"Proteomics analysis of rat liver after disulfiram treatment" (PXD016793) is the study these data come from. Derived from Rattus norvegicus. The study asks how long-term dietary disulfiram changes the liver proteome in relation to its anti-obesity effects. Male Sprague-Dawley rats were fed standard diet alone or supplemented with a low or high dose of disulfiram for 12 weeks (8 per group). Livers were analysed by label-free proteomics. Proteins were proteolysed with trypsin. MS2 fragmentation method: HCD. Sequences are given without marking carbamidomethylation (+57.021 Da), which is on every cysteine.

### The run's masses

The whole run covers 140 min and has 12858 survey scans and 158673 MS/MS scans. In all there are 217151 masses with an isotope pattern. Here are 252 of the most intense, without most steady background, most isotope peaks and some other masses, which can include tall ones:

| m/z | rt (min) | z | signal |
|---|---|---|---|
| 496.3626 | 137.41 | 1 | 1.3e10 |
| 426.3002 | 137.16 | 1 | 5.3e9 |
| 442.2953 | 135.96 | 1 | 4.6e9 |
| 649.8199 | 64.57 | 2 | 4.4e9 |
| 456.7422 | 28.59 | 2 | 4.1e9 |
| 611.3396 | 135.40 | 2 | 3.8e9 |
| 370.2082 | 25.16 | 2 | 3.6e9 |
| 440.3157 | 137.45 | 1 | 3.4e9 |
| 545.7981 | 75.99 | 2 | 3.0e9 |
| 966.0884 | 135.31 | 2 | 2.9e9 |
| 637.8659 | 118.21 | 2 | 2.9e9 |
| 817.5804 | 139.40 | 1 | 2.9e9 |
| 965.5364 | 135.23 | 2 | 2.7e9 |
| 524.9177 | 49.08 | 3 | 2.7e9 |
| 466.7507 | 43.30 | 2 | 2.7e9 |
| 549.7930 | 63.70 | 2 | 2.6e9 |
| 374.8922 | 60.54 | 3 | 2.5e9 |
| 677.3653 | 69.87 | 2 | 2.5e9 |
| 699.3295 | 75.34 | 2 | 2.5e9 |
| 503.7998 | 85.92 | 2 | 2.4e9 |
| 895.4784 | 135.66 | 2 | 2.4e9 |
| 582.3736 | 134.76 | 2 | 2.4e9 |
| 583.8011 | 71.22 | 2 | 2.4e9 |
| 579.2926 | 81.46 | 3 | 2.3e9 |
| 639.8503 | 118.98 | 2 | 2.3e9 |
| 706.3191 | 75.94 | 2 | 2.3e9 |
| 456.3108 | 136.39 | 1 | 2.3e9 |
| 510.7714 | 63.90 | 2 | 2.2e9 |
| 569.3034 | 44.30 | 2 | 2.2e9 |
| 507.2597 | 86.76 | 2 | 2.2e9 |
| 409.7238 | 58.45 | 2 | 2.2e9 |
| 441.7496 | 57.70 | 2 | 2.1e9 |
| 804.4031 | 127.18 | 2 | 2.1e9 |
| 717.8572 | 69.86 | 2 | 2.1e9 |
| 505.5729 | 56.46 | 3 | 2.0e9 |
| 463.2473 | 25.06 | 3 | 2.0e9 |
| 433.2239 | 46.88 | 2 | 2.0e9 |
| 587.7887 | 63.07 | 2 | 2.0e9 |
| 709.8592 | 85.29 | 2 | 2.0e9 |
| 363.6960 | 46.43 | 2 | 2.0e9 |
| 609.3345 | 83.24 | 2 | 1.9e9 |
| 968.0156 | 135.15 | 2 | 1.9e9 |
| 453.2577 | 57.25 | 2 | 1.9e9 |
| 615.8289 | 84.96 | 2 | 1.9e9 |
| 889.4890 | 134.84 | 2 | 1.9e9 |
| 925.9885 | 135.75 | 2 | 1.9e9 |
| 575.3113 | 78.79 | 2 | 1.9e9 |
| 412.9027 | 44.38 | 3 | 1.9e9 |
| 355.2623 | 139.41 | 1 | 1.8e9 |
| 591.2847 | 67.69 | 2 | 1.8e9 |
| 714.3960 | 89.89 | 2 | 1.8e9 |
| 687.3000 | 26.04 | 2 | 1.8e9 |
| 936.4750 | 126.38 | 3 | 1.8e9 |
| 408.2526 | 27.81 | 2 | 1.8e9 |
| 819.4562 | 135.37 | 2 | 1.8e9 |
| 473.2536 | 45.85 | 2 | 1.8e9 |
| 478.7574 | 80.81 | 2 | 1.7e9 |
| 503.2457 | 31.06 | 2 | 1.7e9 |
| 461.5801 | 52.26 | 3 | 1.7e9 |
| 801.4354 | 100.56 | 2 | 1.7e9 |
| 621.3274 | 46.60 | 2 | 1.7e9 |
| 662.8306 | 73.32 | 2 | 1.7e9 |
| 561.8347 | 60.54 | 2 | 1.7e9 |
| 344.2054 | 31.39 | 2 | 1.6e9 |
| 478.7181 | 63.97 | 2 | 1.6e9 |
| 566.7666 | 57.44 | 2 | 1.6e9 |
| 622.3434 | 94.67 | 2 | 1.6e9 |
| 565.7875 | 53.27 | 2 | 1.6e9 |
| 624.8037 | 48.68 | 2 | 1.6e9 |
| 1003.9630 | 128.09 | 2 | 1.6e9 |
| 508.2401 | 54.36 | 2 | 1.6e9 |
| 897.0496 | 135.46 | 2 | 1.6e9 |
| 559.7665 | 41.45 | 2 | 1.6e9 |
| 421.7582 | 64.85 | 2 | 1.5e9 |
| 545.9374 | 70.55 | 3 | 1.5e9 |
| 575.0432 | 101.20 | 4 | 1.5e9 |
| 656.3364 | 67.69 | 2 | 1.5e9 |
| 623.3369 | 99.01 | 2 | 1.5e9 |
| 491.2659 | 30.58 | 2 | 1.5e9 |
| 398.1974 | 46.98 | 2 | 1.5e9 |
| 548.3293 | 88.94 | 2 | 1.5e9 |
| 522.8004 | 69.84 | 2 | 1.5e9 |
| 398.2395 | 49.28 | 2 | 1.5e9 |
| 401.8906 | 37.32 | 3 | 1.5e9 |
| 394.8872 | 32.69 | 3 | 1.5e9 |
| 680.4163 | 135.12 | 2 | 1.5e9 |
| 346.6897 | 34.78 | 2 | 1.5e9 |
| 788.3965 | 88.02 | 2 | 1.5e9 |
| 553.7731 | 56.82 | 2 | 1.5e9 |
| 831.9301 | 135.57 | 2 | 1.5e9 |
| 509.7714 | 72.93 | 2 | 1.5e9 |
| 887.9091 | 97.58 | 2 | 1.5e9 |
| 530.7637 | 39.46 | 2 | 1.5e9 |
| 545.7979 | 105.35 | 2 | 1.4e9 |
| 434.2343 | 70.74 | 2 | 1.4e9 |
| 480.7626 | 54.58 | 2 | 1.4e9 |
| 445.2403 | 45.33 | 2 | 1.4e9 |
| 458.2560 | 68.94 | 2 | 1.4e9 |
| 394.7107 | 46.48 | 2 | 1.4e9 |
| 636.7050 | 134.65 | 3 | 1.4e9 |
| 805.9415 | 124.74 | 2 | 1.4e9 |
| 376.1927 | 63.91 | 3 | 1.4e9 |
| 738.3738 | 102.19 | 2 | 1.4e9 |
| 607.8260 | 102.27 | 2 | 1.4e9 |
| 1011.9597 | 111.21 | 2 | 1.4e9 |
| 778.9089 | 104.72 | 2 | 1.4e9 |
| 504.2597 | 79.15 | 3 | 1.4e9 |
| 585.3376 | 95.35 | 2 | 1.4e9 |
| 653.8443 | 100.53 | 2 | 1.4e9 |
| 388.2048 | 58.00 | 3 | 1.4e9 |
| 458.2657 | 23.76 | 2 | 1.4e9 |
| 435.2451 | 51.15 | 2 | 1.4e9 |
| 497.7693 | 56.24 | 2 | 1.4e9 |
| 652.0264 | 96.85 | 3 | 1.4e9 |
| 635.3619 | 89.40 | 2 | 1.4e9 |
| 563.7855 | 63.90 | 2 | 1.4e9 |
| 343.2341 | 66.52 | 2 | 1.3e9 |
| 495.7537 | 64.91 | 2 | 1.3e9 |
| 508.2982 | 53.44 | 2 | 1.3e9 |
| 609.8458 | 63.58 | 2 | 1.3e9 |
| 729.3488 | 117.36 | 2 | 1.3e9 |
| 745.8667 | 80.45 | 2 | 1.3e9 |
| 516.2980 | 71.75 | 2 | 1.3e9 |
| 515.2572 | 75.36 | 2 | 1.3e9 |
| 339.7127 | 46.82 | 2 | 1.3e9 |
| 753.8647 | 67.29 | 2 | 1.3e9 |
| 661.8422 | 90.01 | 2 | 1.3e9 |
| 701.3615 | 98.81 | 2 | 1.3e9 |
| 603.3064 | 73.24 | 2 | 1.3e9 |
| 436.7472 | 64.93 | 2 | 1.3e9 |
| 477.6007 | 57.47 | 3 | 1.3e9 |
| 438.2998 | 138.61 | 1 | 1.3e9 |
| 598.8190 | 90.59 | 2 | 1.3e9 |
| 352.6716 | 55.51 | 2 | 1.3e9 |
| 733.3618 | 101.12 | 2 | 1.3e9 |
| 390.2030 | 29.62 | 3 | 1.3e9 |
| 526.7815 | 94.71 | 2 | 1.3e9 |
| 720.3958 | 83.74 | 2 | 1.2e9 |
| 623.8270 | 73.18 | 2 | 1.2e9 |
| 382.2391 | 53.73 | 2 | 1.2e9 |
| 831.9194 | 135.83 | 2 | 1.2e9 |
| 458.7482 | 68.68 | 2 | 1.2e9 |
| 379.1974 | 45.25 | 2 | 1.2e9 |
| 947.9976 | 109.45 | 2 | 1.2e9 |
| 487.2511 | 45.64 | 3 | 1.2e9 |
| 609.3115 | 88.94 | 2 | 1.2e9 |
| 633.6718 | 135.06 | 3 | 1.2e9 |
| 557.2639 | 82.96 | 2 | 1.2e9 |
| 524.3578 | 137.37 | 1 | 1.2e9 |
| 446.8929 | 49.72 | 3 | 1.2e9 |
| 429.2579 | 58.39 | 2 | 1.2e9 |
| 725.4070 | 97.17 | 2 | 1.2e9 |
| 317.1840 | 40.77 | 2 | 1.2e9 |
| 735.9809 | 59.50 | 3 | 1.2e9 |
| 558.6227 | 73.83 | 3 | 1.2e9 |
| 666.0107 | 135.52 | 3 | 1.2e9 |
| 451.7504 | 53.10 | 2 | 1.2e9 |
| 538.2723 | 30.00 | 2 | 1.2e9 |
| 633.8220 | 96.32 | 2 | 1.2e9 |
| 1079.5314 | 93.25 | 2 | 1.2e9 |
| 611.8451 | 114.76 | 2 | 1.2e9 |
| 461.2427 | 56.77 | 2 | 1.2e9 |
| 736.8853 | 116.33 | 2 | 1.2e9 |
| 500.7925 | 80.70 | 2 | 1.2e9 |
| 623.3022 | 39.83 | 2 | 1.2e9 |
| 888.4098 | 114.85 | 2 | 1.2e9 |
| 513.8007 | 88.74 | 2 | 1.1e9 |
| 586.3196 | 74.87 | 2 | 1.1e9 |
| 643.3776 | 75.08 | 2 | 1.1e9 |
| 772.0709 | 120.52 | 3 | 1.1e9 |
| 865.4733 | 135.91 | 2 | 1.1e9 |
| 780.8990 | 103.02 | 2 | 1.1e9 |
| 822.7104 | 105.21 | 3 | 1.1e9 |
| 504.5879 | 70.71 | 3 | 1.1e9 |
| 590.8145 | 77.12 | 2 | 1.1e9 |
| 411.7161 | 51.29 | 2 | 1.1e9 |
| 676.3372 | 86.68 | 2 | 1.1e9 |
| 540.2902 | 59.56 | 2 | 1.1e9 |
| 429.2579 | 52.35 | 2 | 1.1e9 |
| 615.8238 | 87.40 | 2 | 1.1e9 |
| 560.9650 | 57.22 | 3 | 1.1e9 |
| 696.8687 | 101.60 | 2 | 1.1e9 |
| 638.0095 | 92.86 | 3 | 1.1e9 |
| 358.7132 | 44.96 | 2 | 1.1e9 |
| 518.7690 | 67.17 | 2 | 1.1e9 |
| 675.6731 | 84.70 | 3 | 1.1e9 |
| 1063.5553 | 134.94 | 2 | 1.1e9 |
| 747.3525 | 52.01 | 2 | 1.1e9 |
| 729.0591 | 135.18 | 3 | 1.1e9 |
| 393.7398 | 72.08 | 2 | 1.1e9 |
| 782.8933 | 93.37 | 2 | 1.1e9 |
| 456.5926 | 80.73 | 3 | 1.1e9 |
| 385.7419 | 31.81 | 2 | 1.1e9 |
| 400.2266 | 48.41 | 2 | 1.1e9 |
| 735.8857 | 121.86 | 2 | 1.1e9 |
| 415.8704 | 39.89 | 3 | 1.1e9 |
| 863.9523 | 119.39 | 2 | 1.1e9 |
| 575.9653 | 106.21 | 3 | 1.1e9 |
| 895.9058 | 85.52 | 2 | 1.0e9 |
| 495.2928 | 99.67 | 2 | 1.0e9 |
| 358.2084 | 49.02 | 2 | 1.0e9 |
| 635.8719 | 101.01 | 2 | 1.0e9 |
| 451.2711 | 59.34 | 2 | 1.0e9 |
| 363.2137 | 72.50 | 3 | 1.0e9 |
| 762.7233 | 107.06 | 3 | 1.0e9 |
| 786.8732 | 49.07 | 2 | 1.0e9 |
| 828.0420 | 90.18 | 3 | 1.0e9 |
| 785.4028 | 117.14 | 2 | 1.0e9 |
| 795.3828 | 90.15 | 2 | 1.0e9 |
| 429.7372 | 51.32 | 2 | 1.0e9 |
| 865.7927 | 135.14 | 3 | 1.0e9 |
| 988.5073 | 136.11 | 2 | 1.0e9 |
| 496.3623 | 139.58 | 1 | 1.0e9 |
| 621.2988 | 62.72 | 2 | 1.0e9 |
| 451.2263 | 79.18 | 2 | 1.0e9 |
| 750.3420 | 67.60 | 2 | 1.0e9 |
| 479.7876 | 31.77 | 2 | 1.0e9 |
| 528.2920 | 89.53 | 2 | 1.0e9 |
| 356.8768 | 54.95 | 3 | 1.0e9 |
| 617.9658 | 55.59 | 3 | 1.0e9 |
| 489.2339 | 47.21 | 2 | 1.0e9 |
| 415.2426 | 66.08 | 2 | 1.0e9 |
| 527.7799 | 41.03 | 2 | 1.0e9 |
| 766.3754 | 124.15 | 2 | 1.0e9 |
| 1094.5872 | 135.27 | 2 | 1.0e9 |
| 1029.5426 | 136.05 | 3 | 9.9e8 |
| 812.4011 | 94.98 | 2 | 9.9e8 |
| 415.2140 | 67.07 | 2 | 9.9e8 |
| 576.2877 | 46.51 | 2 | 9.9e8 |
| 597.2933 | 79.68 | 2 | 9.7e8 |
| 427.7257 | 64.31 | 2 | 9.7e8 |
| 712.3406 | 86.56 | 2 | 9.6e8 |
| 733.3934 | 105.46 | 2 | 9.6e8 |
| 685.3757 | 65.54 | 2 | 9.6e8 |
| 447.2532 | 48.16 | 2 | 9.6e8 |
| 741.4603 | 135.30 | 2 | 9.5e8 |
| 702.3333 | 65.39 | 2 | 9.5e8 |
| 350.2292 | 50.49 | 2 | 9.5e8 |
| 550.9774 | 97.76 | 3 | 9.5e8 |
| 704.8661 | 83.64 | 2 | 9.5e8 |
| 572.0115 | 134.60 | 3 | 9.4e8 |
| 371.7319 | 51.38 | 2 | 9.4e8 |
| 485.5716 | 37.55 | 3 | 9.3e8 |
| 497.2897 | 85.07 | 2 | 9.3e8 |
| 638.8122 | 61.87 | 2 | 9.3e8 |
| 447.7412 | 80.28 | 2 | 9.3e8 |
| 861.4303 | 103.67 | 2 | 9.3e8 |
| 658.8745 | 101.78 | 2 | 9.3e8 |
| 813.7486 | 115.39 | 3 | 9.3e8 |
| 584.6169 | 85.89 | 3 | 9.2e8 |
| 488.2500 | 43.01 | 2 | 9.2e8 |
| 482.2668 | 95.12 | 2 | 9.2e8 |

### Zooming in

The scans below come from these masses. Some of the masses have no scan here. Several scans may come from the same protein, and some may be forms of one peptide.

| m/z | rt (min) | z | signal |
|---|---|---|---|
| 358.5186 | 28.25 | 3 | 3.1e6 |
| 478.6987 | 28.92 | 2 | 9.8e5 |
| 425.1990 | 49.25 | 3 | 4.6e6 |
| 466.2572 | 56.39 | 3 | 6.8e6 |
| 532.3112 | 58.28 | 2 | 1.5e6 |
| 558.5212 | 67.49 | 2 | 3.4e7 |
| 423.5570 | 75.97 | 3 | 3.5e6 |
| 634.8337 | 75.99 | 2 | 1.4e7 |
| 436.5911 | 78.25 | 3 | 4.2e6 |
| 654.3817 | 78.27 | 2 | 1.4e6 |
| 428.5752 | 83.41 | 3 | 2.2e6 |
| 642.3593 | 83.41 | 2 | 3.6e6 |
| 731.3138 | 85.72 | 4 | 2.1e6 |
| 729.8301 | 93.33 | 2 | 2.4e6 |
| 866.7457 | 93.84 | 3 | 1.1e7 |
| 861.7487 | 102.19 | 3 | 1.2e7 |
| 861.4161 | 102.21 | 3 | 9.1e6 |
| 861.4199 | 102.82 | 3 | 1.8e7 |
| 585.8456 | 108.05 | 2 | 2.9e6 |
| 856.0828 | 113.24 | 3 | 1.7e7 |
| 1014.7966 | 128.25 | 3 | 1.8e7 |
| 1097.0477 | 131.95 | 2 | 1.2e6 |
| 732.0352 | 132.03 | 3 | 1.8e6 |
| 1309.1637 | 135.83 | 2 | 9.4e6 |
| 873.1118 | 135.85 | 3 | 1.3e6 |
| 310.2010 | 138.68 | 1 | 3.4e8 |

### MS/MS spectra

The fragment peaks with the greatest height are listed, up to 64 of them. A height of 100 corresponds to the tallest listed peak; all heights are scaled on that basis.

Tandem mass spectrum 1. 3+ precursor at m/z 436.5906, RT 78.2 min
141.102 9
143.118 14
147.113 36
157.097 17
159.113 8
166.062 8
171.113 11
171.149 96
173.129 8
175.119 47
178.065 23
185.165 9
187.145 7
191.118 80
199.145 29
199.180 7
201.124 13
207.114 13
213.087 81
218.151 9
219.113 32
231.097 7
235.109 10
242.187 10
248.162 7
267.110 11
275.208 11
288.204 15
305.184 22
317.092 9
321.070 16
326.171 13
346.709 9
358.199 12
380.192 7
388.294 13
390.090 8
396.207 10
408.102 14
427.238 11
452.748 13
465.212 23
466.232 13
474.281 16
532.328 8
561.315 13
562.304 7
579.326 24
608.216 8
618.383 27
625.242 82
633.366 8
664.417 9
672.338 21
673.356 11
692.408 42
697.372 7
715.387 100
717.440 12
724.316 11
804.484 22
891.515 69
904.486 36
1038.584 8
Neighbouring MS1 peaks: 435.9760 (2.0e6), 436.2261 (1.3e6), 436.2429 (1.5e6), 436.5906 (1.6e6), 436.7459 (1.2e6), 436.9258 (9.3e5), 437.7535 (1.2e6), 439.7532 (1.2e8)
Possible identities:
1. VVAFSSVTELKK	firm
Labelled peaks: 147.113 is y1, 171.149 is a2, 199.145 is b2, 242.187 is a3, 275.208 is y2, 388.294 is y3, 618.383 is y5, 804.484 is y7, 891.515 is y8, 1038.584 is y9

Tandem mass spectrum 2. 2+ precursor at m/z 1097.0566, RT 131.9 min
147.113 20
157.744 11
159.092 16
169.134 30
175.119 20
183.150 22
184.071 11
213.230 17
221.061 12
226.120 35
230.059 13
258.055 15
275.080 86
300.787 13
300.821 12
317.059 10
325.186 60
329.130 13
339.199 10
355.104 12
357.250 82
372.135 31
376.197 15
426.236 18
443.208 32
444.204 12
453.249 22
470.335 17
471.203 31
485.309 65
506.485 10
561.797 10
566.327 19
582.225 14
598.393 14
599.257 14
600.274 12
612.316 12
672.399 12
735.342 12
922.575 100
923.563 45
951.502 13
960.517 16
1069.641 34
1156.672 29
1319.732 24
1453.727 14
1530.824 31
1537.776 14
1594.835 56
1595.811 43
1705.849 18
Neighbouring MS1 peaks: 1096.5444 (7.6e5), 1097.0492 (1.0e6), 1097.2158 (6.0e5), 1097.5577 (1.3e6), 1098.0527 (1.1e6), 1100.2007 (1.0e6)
Possible identities:
1. CNPVQGAM(ox)YSFPQVQLPLK	good
Labelled peaks: 147.113 is y1, 226.120 is int(PQ), 258.055 is b2-NH3, 275.080 is b2, 325.186 is int(PVQ), 355.104 is b3-NH3, 357.250 is y3, 372.135 is b3, 443.208 is a4, 453.249 is int(PQVQ), 470.335 is y4, 471.203 is b4, 566.327 is int(PQVQL), 598.393 is y5, 599.257 is b5, 922.575 is y8, 951.502 is y17-NH3++, 1069.641 is y9, 1156.672 is y10, 1319.732 is y11, 1530.824 is y14-CH4SO, 1594.835 is y14, 1705.849 is y15-NH3

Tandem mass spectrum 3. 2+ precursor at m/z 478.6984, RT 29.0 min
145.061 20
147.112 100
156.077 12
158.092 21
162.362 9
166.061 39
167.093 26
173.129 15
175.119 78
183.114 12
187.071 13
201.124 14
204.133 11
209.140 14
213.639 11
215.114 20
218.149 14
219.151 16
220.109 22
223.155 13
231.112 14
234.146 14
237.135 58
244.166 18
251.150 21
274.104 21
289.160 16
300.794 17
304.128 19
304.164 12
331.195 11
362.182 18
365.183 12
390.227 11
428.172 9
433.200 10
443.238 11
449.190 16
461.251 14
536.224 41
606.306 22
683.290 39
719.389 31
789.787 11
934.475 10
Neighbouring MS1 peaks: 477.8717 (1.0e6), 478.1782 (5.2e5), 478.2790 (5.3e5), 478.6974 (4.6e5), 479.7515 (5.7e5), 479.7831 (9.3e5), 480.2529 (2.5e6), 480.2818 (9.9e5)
Possible identities:
1. SGEFSCGGR	firm
Labelled peaks: 145.061 is b2, 158.092 is y1-NH3, 175.119 is y1, 215.114 is y2-NH3, 274.104 is b3, 289.160 is y3, 449.190 is y4, 536.224 is y5, 683.290 is y6

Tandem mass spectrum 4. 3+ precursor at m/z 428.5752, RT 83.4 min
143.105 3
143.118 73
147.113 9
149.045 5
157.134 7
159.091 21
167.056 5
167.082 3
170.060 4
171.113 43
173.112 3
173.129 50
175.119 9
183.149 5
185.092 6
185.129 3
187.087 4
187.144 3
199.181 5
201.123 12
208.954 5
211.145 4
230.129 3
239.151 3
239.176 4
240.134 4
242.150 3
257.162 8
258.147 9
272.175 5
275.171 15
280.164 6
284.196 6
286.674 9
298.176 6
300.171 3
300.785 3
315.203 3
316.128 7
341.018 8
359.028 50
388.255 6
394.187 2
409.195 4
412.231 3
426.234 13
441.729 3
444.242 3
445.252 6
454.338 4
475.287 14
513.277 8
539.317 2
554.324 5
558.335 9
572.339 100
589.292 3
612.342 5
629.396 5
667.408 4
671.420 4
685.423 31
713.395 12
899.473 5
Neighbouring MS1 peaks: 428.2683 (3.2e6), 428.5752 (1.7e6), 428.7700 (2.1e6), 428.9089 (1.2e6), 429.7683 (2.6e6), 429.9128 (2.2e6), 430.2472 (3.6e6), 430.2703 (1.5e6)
Possible identities:
1. SILAWTVTHQK	firm
Labelled peaks: 147.113 is y1, 159.091 is immonium W, 173.129 is a2, 201.123 is b2, 257.162 is y2-H2O, 258.147 is y2-NH3, 275.171 is y2, 412.231 is y3, 441.729 is y7-NH3++, 513.277 is y4, 612.342 is y5, 713.395 is y6, 899.473 is y7

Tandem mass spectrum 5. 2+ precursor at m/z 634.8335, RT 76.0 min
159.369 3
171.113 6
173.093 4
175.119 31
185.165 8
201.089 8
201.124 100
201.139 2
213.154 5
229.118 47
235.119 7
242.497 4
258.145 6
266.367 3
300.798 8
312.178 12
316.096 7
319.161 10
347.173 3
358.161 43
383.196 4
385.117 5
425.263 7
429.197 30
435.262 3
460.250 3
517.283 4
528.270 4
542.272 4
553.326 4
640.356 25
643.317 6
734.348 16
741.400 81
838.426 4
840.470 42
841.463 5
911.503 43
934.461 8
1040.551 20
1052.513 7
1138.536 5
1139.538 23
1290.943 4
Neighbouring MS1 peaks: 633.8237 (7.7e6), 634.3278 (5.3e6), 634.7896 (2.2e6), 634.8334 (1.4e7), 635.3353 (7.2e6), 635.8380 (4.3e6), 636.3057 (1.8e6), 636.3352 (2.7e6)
Possible identities:
1. DLEAVTSQLHR	firm
Labelled peaks: 171.113 is int(AV), 173.093 is int(EA-CO), 175.119 is y1, 201.089 is int(EA), 201.124 is a2, 229.118 is b2, 312.178 is y2, 358.161 is b3, 425.263 is y3, 429.197 is b4, 528.270 is b5, 553.326 is y4, 640.356 is y5, 741.400 is y6, 840.470 is y7, 911.503 is y8, 1040.551 is y9

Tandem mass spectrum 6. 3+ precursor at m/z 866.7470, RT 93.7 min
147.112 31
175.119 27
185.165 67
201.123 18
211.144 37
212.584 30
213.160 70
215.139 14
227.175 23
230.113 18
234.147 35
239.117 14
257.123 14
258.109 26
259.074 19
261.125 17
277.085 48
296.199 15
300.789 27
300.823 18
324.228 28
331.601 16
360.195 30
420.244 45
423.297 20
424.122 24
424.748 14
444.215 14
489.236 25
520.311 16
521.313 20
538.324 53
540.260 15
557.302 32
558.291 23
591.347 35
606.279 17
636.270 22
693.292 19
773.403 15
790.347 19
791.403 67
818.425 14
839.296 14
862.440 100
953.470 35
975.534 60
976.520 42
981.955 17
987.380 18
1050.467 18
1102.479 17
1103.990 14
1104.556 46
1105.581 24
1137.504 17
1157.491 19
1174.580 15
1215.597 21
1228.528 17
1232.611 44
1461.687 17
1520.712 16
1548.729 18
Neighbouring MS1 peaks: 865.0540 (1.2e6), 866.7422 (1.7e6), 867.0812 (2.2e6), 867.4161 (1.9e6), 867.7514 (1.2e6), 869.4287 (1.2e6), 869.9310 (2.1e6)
Possible identities:
1. VLM(ox)EM(ox)GPPYSTQQELASFHSVSK	firm
Labelled peaks: 147.112 is y1, 185.165 is a2, 213.160 is b2, 230.113 is int(TQ), 234.147 is y2, 257.123 is int(QQ), 258.109 is int(QE), 259.074 is int(M(ox)E-H2O), 261.125 is int(LM(ox)), 277.085 is int(M(ox)E), 360.195 is b3, 420.244 is y4, 424.122 is int(M(ox)EM(ox)), 489.236 is b4, 557.302 is y5, 636.270 is b5, 693.292 is b6, 773.403 is y7-H2O, 790.347 is b7, 791.403 is y7, 862.440 is y8, 953.470 is y17++, 975.534 is y9, 1050.467 is b9, 1104.556 is y10, 1137.504 is b10, 1215.597 is y11-NH3, 1232.611 is y11

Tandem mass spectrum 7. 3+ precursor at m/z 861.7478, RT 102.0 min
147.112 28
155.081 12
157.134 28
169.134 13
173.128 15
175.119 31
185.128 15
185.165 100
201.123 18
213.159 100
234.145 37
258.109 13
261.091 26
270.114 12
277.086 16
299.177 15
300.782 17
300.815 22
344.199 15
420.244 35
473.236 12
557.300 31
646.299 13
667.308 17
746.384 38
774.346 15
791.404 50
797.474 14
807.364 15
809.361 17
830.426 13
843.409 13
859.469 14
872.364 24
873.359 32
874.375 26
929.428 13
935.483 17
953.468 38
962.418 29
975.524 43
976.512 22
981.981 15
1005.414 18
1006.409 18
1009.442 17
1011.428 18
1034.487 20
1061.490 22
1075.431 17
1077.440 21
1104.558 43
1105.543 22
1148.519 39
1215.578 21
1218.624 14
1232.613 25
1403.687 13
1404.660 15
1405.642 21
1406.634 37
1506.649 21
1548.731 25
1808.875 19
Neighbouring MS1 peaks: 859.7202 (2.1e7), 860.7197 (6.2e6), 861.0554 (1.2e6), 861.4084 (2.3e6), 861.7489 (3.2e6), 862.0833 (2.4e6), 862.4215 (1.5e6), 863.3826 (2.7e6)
Possible identities:
1. VLMEM(ox)GPPYSTQQELASFHSVSK isolated at M+1	firm
Labelled peaks: 147.112 is y1, 155.081 is int(GP), 157.134 is int(LA-CO), 185.128 is int(LA), 185.165 is a2, 213.159 is b2, 234.145 is y2, 258.109 is int(QE), 261.091 is int(ME), 277.086 is int(EM(ox)), 344.199 is b3, 420.244 is y4, 473.236 is b4, 557.300 is y5, 774.346 is b7, 791.404 is y7, 953.468 is y17++, 975.524 is y9, 981.981 is y18++, 1104.558 is y10, 1232.613 is y11, 1808.875 is y16

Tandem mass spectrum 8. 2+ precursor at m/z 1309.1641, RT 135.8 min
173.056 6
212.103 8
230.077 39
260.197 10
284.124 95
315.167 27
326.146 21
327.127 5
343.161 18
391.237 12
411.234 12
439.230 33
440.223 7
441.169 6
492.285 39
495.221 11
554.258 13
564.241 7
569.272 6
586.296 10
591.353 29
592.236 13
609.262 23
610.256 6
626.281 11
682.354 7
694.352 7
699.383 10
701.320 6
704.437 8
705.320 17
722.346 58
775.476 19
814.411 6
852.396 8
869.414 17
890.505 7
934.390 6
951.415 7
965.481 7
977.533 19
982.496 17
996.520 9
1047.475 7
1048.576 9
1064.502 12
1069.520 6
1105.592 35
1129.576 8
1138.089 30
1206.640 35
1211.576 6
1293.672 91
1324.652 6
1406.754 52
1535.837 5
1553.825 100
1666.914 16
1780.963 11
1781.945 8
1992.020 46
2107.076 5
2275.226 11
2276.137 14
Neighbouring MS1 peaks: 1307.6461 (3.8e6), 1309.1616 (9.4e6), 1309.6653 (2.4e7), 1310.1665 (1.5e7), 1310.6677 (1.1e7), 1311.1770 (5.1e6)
Possible identities:
1. DGGIPADPNNIFLSTGASDAIVTMLK	firm
Labelled peaks: 173.056 is b2, 212.103 is int(PN), 230.077 is b3, 260.197 is y2, 284.124 is int(PAD), 315.167 is a4, 326.146 is int(PNN), 343.161 is b4, 391.237 is y3, 439.230 is int(PNNI), 492.285 is y4, 495.221 is int(PADPN), 586.296 is int(PNNIF), 591.353 is y5, 609.262 is int(PADPNN), 626.281 is b7, 699.383 is int(PNNIFL), 704.437 is y6, 705.320 is b8-H2O, 775.476 is y7, 890.505 is y8, 934.390 is b10-NH3, 951.415 is b10, 977.533 is y9, 996.520 is y19++, 1047.475 is b11-NH3, 1048.576 is y10, 1064.502 is b11, 1105.592 is y11, 1129.576 is y22-NH3++, 1138.089 is y22++, 1206.640 is y12, 1211.576 is b12, 1293.672 is y13, 1324.652 is b13, 1406.754 is y14, 1553.825 is y15, 1666.914 is y16, 1780.963 is y17, 2107.076 is y20

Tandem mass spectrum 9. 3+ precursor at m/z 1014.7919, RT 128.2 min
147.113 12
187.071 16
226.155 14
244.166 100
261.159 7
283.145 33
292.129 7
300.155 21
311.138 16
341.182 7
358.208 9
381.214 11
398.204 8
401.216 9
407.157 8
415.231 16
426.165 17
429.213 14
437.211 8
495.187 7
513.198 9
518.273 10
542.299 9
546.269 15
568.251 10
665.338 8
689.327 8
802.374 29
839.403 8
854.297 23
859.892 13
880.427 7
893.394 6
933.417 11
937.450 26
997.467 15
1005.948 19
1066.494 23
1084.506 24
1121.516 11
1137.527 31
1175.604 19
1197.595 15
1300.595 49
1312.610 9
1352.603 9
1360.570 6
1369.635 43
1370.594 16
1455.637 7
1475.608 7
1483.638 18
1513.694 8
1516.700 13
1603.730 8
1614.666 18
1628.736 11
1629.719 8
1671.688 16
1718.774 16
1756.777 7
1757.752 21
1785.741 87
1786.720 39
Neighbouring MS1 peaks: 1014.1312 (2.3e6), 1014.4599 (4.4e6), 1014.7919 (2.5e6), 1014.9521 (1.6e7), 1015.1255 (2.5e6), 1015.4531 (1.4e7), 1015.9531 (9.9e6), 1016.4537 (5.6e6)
Possible identities:
1. EGLFLM(ox)ADEVYQDNVYAEGSQFHSFK isolated at M+2	fair
2. EGLFLM(ox)ADEVYQ(deam)DNVYAEGSQFHSFK isolated at M+1	speculative
3. EGLFLM(ox)ADEVYQDN(deam)VYAEGSQFHSFK isolated at M+1	speculative
Either deamidation, or the instrument picked a heavier isotope.
Labelled peaks for the first candidate: 147.113 is y1, 187.071 is b2, 300.155 is b3, 381.214 is y3, 407.157 is int(YQD), 429.213 is b4-H2O, 518.273 is y4, 542.299 is b5-H2O, 665.338 is y5, 689.327 is b6-H2O, 880.427 is y7, 893.394 is b8, 937.450 is y8, 1066.494 is y9, 1121.516 is b10, 1137.527 is y10, 1300.595 is y11, 1513.694 is y13, 1628.736 is y14, 1756.777 is y15

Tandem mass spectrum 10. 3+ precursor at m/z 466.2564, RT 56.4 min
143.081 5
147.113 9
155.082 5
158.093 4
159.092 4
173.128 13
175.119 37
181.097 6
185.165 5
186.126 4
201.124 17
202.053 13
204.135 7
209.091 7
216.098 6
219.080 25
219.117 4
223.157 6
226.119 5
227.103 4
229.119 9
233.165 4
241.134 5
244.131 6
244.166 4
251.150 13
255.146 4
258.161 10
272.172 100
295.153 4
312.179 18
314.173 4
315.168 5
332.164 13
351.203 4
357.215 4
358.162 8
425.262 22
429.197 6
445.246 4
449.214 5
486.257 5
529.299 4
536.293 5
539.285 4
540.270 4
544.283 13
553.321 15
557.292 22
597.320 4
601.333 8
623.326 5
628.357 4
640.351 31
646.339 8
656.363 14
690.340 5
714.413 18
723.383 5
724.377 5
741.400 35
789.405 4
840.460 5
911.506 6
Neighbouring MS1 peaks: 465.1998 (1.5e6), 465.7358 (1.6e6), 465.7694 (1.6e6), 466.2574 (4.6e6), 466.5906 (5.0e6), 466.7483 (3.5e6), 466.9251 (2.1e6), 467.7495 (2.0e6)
Against scan 5, the neutral mass is about 128.09 Da heavier. Recurring here: that scan's y1, y2, y3, y4, y5, y6, y7 and y8. Moved by the same mass: that scan's b2 to 357.215 (b3 here), b3 to 486.257 (b4 here), b4 to 557.292 (b5 here), b5 to 656.363 (b6 here).
Possible identities:
1. KDLEAVTSQLHR	firm
Labelled peaks: 158.093 is y1-NH3, 173.128 is int(VT-CO), 175.119 is y1, 201.124 is int(VT), 216.098 is int(SQ), 223.157 is int(LH-CO), 226.119 is b2-H2O, 227.103 is b2-NH3, 229.119 is int(DL), 244.131 is b2, 251.150 is int(LH), 295.153 is y2-NH3, 312.179 is y2, 314.173 is int(LEA), 357.215 is b3, 358.162 is int(DLE), 425.262 is y3, 429.197 is int(DLEA), 486.257 is b4, 529.299 is a5, 536.293 is y4-NH3, 539.285 is b5-H2O, 540.270 is b5-NH3, 553.321 is y4, 557.292 is b5, 623.326 is y5-NH3, 640.351 is y5, 656.363 is b6, 723.383 is y6-H2O, 724.377 is y6-NH3, 741.400 is y6, 840.460 is y7, 911.506 is y8

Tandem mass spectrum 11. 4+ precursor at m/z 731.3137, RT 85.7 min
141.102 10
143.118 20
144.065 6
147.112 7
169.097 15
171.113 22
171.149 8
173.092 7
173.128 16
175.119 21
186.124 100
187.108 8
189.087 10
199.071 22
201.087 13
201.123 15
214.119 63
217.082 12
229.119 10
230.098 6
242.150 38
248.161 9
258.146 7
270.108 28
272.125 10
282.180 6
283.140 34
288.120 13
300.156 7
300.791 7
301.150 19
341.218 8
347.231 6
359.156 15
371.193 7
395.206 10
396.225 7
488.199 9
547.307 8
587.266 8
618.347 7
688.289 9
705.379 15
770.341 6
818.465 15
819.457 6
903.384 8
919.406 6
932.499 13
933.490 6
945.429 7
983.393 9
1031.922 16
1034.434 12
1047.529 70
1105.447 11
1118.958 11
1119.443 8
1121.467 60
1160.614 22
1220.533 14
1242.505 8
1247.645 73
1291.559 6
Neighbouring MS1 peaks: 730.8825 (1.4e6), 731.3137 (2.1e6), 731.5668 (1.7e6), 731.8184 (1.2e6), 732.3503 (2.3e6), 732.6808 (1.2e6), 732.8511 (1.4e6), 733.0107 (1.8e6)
Possible identities:
1. DTAAEVVSSPCSSLEFHCGSSECIHR	firm
Labelled peaks: 175.119 is y1, 189.087 is a2, 199.071 is b2-H2O, 217.082 is b2, 270.108 is b3-H2O, 272.125 is int(AAE), 288.120 is b3, 300.156 is int(AEV), 359.156 is b4, 371.193 is int(AAEV), 488.199 is b5, 587.266 is b6, 688.289 is y17+++, 903.384 is y15++, 945.429 is y8, 983.393 is y16++, 1031.922 is y17++, 1105.447 is y9, 1118.958 is y19++, 1242.505 is y10, 1291.559 is b13

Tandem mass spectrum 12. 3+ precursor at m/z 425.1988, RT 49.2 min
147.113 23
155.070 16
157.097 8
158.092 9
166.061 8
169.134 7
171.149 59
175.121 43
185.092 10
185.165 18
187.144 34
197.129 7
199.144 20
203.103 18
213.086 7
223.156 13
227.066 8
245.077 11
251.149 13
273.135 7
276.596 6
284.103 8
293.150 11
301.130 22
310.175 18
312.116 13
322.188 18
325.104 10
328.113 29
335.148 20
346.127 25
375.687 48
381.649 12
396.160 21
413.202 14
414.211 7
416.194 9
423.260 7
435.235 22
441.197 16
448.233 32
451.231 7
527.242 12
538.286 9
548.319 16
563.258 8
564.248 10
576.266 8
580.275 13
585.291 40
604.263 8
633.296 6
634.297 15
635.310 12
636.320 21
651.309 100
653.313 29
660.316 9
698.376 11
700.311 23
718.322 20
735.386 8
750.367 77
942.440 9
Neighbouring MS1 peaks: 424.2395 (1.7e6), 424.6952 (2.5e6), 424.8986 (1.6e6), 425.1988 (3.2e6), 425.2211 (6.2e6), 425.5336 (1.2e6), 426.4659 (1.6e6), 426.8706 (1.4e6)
Possible identities:
1. TTEDEIHICR	firm
Labelled peaks: 158.092 is y1-NH3, 175.121 is y1, 185.092 is b2-H2O, 203.103 is b2, 293.150 is y4++, 335.148 is y2, 414.211 is y6++, 448.233 is y3, 527.242 is y8-H2O++, 585.291 is y4, 698.376 is y5, 942.440 is y7

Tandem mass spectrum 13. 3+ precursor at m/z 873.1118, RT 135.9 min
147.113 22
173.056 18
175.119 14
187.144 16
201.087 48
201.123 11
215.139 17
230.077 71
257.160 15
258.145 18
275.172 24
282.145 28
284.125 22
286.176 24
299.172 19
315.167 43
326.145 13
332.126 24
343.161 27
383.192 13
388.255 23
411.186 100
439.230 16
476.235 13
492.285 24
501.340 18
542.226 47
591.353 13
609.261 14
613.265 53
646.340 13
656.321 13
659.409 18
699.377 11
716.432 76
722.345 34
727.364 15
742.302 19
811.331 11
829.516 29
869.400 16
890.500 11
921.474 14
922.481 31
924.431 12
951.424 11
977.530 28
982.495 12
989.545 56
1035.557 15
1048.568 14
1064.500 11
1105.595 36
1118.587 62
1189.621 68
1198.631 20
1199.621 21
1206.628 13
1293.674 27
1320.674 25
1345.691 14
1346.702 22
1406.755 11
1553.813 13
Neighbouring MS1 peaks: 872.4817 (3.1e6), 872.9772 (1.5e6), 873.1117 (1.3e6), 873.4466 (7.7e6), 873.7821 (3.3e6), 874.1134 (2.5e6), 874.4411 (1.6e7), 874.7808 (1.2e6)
The same neutral mass as scan 8, in a different charge state and at about the same time. Recurring here: scan 8's y8, y9, y10, y11, y12, y13, y14 and y15.
Possible identities:
1. DGGIPADPNNIFLSTGASDAIVTMLK	firm
Labelled peaks: 147.113 is y1, 173.056 is b2, 230.077 is b3, 284.125 is int(PAD), 315.167 is a4, 326.145 is int(PNN), 343.161 is b4, 439.230 is int(PNNI), 492.285 is y4, 591.353 is y5, 609.261 is int(PADPNN), 890.500 is y8, 951.424 is b10, 977.530 is y9, 1048.568 is y10, 1064.500 is b11, 1105.595 is y11, 1189.621 is y12-NH3, 1206.628 is y12, 1293.674 is y13, 1406.755 is y14, 1553.813 is y15

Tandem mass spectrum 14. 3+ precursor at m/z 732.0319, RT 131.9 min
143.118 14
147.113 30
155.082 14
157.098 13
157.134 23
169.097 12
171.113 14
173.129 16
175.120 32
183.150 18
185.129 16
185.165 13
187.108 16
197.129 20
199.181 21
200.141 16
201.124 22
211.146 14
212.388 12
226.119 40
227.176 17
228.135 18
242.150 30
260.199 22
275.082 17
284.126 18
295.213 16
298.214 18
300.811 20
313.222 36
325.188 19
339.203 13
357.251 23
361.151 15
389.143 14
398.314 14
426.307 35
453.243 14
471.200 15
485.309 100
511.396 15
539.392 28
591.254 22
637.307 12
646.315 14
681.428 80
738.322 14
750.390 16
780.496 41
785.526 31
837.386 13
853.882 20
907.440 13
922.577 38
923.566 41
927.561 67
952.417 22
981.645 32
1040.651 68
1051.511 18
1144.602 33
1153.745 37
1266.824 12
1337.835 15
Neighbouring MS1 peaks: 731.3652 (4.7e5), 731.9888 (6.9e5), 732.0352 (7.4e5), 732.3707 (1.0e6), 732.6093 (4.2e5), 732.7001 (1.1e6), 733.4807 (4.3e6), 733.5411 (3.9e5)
Possible identities:
1. CNPVQGAM(ox)YSFPQVQLPLK isolated at M+1	tentative
Labelled peaks: 147.113 is y1, 260.199 is y2, 275.082 is b2, 357.251 is y3, 471.200 is b4, 922.577 is y8

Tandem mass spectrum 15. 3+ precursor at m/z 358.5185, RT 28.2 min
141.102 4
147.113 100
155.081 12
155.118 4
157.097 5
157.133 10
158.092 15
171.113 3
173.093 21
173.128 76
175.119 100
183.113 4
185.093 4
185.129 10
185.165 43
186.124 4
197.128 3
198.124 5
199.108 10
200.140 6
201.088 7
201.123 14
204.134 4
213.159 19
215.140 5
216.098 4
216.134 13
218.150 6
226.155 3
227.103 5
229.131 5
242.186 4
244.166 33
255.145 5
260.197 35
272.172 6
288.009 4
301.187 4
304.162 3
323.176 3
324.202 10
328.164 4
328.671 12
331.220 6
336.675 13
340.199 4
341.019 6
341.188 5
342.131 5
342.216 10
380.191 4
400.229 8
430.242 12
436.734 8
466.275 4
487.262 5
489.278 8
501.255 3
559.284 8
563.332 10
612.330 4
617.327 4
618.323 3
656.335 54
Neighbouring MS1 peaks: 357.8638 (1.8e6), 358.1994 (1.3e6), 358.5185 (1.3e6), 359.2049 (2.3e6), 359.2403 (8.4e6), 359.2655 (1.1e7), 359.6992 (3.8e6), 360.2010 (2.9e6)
Possible identities:
1. AELSPEDRR isolated at M+1	firm
Labelled peaks: 158.092 is y1-NH3, 173.093 is a2, 175.119 is y1, 201.088 is b2, 328.164 is y5-NH3++, 331.220 is y2, 336.675 is y5++, 342.131 is int(PED), 380.191 is y6++, 436.734 is y7++, 501.255 is y8++

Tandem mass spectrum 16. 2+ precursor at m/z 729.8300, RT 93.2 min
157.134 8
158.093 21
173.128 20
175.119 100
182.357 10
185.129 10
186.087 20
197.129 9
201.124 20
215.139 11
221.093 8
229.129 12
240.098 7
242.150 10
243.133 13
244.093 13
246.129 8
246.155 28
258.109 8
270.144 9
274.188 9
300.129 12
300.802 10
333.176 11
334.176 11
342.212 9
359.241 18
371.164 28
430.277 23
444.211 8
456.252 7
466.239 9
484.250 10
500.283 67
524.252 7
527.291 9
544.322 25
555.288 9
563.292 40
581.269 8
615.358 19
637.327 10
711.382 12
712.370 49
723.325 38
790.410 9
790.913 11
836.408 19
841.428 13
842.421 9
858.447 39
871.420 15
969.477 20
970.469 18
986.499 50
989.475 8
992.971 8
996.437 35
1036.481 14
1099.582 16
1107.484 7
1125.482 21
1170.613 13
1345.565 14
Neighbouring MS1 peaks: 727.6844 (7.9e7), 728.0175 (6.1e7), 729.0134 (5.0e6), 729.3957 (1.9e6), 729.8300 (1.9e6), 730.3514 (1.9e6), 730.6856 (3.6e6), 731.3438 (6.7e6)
Possible identities:
1. IGYECLCPSGFR	firm
Labelled peaks: 158.093 is y1-NH3, 175.119 is y1, 334.176 is b3, 466.239 is y4, 563.292 is y5, 723.325 is y6, 836.408 is y7, 996.437 is y8, 1125.482 is y9, 1345.565 is y11

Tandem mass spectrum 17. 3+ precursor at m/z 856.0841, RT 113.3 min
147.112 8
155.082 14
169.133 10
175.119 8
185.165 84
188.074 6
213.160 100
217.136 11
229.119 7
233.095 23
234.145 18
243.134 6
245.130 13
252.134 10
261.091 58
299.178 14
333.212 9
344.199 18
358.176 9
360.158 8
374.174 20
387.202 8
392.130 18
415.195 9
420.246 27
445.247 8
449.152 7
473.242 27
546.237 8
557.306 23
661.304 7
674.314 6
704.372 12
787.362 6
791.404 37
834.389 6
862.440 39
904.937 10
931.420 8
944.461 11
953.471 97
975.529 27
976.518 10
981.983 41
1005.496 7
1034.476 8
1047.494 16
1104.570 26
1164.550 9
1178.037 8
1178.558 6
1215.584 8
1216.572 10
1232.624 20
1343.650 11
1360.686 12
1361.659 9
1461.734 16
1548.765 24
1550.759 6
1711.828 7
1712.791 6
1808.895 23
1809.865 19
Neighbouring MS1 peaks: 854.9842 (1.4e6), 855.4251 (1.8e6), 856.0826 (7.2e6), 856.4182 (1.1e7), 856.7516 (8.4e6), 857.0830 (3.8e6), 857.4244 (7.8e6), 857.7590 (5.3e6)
Against scan 6, this peptide measures about 31.99 Da lighter. Shared peaks include that scan's y4, y5, y7, y8, y9, y10, y11 and y17++. Shifted by that mass: that scan's b6 to 661.304.
Possible identities:
1. VLMEMGPPYSTQQELASFHSVSK	firm
Labelled peaks: 147.112 is y1, 155.082 is int(GP), 185.165 is a2, 213.160 is b2, 217.136 is int(LM-CO), 233.095 is int(ME-CO), 234.145 is y2, 243.134 is int(EL), 245.130 is int(LM), 252.134 is int(GPP), 261.091 is int(ME), 333.212 is y3, 344.199 is b3, 358.176 is int(PPY), 374.174 is int(LME), 387.202 is y7-H2O++, 392.130 is int(MEM), 415.195 is int(GPPY), 420.246 is y4, 445.247 is a4, 449.152 is int(MEMG), 473.242 is b4, 557.306 is y5, 661.304 is b6, 674.314 is int(PPYSTQ), 704.372 is y6, 791.404 is y7, 862.440 is y8, 904.937 is y16++, 944.461 is y17-H2O++, 953.471 is y17++, 975.529 is y9, 981.983 is y18++, 1047.494 is y19++, 1104.570 is y10, 1232.624 is y11, 1343.650 is y12-NH3, 1360.686 is y12, 1461.734 is y13, 1548.765 is y14, 1711.828 is y15, 1808.895 is y16

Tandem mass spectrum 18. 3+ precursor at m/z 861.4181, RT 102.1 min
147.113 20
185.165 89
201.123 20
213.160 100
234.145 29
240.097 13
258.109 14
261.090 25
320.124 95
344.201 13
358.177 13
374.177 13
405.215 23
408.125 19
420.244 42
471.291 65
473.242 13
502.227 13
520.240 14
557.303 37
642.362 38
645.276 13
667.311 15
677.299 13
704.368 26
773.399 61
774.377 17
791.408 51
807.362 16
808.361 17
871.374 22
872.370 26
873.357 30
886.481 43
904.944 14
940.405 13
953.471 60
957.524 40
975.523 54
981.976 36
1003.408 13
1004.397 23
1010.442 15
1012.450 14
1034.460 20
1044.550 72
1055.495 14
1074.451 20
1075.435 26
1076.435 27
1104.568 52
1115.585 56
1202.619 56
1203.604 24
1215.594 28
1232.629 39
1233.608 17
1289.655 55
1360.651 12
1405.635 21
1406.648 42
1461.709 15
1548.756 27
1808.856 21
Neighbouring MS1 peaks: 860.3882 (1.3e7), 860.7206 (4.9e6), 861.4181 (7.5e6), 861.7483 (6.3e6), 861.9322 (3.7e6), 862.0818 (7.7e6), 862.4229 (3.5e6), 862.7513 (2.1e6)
Relative to scan 6, the neutral mass is about 15.99 Da lighter. The peaks in common include scan 6's y2, y4, y5, y7, y9, y10, y11 and y17++. Shifted by that mass: that scan's b3 to 344.201, b4 to 473.242, b6 to 677.299, b9 to 1034.460.
Possible identities:
1. VLMEM(ox)GPPYSTQQELASFHSVSK	firm
Labelled peaks: 147.113 is y1, 185.165 is a2, 213.160 is b2, 234.145 is y2, 240.097 is int(QE-H2O), 258.109 is int(QE), 261.090 is int(ME), 344.201 is b3, 358.177 is int(PPY), 408.125 is int(MEM(ox)), 420.244 is y4, 473.242 is b4, 557.303 is y5, 677.299 is b6, 704.368 is y6, 773.399 is y7-H2O, 774.377 is y7-NH3, 791.408 is y7, 904.944 is y16++, 953.471 is y17++, 957.524 is y9-H2O, 975.523 is y9, 981.976 is y18++, 1034.460 is b9, 1055.495 is y19++, 1104.568 is y10, 1215.594 is y11-NH3, 1232.629 is y11, 1461.709 is y13, 1548.756 is y14, 1808.856 is y16

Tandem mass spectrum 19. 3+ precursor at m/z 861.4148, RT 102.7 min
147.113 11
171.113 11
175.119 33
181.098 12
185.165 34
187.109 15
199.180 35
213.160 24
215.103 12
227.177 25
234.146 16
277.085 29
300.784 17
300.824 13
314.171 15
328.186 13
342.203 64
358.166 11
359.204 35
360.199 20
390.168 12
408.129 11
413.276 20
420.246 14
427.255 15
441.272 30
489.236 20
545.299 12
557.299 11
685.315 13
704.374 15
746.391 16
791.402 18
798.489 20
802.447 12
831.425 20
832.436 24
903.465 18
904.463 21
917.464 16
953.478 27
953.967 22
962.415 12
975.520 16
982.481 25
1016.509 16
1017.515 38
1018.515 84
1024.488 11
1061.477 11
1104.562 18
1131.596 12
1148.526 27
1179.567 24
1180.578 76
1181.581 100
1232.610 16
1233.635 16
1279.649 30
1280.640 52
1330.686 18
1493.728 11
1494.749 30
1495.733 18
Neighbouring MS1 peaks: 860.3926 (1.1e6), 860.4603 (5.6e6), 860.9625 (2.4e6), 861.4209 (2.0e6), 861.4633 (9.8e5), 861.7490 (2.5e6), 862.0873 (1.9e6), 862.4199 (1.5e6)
The same precursor as scan 18. A modification may sit on another residue here, which would move the fragments between the two sites. Recurring here: that scan's y4, y5, y6, y7, y9, y10, y11 and y17++.
Possible identities:
1. VLM(ox)EMGPPYSTQQELASFHSVSK	good
Labelled peaks: 147.113 is y1, 185.165 is a2, 213.160 is b2, 234.146 is y2, 360.199 is b3, 420.246 is y4, 489.236 is b4, 557.299 is y5, 704.374 is y6, 791.402 is y7, 953.478 is y17++, 975.520 is y9, 1104.562 is y10, 1232.610 is y11

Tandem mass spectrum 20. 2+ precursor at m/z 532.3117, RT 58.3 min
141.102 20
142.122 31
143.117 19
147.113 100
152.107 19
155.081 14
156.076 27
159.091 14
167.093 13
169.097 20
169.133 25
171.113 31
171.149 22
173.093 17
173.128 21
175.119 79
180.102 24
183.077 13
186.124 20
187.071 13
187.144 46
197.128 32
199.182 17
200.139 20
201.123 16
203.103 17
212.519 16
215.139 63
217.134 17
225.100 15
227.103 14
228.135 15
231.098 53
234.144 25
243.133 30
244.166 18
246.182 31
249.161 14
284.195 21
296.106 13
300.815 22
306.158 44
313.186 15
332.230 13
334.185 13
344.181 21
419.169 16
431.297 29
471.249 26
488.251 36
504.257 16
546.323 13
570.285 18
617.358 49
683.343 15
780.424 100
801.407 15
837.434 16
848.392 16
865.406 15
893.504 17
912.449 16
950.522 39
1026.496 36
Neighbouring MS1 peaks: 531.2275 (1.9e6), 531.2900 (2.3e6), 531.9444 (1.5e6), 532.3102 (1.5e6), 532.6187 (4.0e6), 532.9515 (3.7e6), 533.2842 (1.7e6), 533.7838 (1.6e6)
Possible identities:
1. LGIYADVGKK	firm
Labelled peaks: 143.117 is a2, 147.113 is y1, 171.113 is b2, 284.195 is b3, 332.230 is y3, 431.297 is y4, 546.323 is y5, 617.358 is y6, 780.424 is y7, 893.504 is y8, 950.522 is y9

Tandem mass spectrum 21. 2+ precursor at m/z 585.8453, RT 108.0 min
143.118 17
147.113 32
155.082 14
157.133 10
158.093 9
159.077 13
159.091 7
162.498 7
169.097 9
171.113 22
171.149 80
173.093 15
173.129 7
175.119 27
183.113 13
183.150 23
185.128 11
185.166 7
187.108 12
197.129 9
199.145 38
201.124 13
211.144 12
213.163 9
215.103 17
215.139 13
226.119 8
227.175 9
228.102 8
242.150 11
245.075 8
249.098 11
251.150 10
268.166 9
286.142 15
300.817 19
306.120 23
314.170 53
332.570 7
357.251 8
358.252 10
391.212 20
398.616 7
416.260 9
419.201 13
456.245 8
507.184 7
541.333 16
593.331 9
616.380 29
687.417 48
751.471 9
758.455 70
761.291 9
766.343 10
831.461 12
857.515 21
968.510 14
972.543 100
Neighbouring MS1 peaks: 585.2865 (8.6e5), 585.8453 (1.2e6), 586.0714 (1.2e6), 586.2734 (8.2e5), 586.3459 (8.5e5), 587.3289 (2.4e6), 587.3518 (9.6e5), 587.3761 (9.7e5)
Possible identities:
1. VVDVAASLAGLR	firm
Labelled peaks: 143.118 is int(VA-CO), 157.133 is int(LA-CO), 158.093 is y1-NH3, 159.077 is int(AS), 171.113 is int(VA), 171.149 is a2, 173.129 is int(SL-CO), 175.119 is y1, 183.113 is int(SL-H2O), 185.128 is int(LA), 187.108 is int(VD-CO), 199.145 is b2, 201.124 is int(SL), 215.103 is int(VD), 242.150 is int(VAA), 286.142 is int(DVA), 314.170 is b3, 416.260 is y4, 616.380 is y6, 687.417 is y7, 758.455 is y8, 857.515 is y9, 972.543 is y10

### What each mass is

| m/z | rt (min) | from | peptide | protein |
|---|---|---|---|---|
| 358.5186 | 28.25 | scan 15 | AELSPEDRR isolated at M+1 | Ccdc167 |
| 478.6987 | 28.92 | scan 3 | SGEFSCGGR | Ldlr |
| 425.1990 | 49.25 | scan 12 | TTEDEIHICR | Ldlr |
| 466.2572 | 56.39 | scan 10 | KDLEAVTSQLHR | Ccdc167 |
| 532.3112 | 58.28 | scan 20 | LGIYADVGKK | Gla |
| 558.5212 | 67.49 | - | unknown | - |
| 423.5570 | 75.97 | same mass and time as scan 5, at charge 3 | DLEAVTSQLHR | Ccdc167 |
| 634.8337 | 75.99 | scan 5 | DLEAVTSQLHR | Ccdc167 |
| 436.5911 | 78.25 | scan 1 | VVAFSSVTELKK | Pfkl |
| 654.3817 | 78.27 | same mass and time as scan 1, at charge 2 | VVAFSSVTELKK | Pfkl |
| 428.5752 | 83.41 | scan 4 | SILAWTVTHQK | Gla |
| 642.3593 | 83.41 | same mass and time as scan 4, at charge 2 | SILAWTVTHQK | Gla |
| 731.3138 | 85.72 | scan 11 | DTAAEVVSSPCSSLEFHCGSSECIHR | Ldlr |
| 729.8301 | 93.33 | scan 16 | IGYECLCPSGFR | Ldlr |
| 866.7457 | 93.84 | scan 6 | VLM(ox)EM(ox)GPPYSTQQELASFHSVSK | Gpt |
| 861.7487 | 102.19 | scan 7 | VLMEM(ox)GPPYSTQQELASFHSVSK isolated at M+1 | Gpt |
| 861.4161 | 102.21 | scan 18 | VLMEM(ox)GPPYSTQQELASFHSVSK | Gpt |
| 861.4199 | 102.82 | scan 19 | VLM(ox)EMGPPYSTQQELASFHSVSK | Gpt |
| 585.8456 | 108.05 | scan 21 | VVDVAASLAGLR | Zfand1 |
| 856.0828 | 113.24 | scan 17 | VLMEMGPPYSTQQELASFHSVSK | Gpt |
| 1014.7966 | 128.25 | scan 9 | EGLFLM(ox)ADEVYQDNVYAEGSQFHSFK isolated at M+2 (uncertain) | Gpt |
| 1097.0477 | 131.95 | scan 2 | CNPVQGAM(ox)YSFPQVQLPLK | Gpt |
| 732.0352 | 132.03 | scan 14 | CNPVQGAM(ox)YSFPQVQLPLK isolated at M+1 (uncertain) | Gpt, if the peptide is right |
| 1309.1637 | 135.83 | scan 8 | DGGIPADPNNIFLSTGASDAIVTMLK | Gpt |
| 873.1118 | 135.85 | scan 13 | DGGIPADPNNIFLSTGASDAIVTMLK | Gpt |
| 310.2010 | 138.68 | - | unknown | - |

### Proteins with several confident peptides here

- Scans 2, 6, 7, 8, 9, 13, 17, 18 and 19: 4 peptides of Alanine aminotransferase 1 (Gpt, P25409). These scans cover residues 144-169, 265-290, 292-314 and 405-423 of its 496 residues. Scan 14 may belong here too.
- Scans 3, 11, 12 and 16: 4 peptides of Low-density lipoprotein receptor (Ldlr, P35952). These scans cover residues 70-78, 188-213, 335-346 and 850-859 of its 879 residues.
- Scans 4 and 20: 2 peptides of Alpha-galactosidase (Gla, A0ABK0LNX9). These scans cover residues 133-142 and 243-253 of its 423 residues.
- Scans 5, 10 and 15: 3 peptides of Coiled-coil domain-containing protein 167 (Ccdc167, A0ABK0M027). These scans cover residues 27-47 of its 188 residues.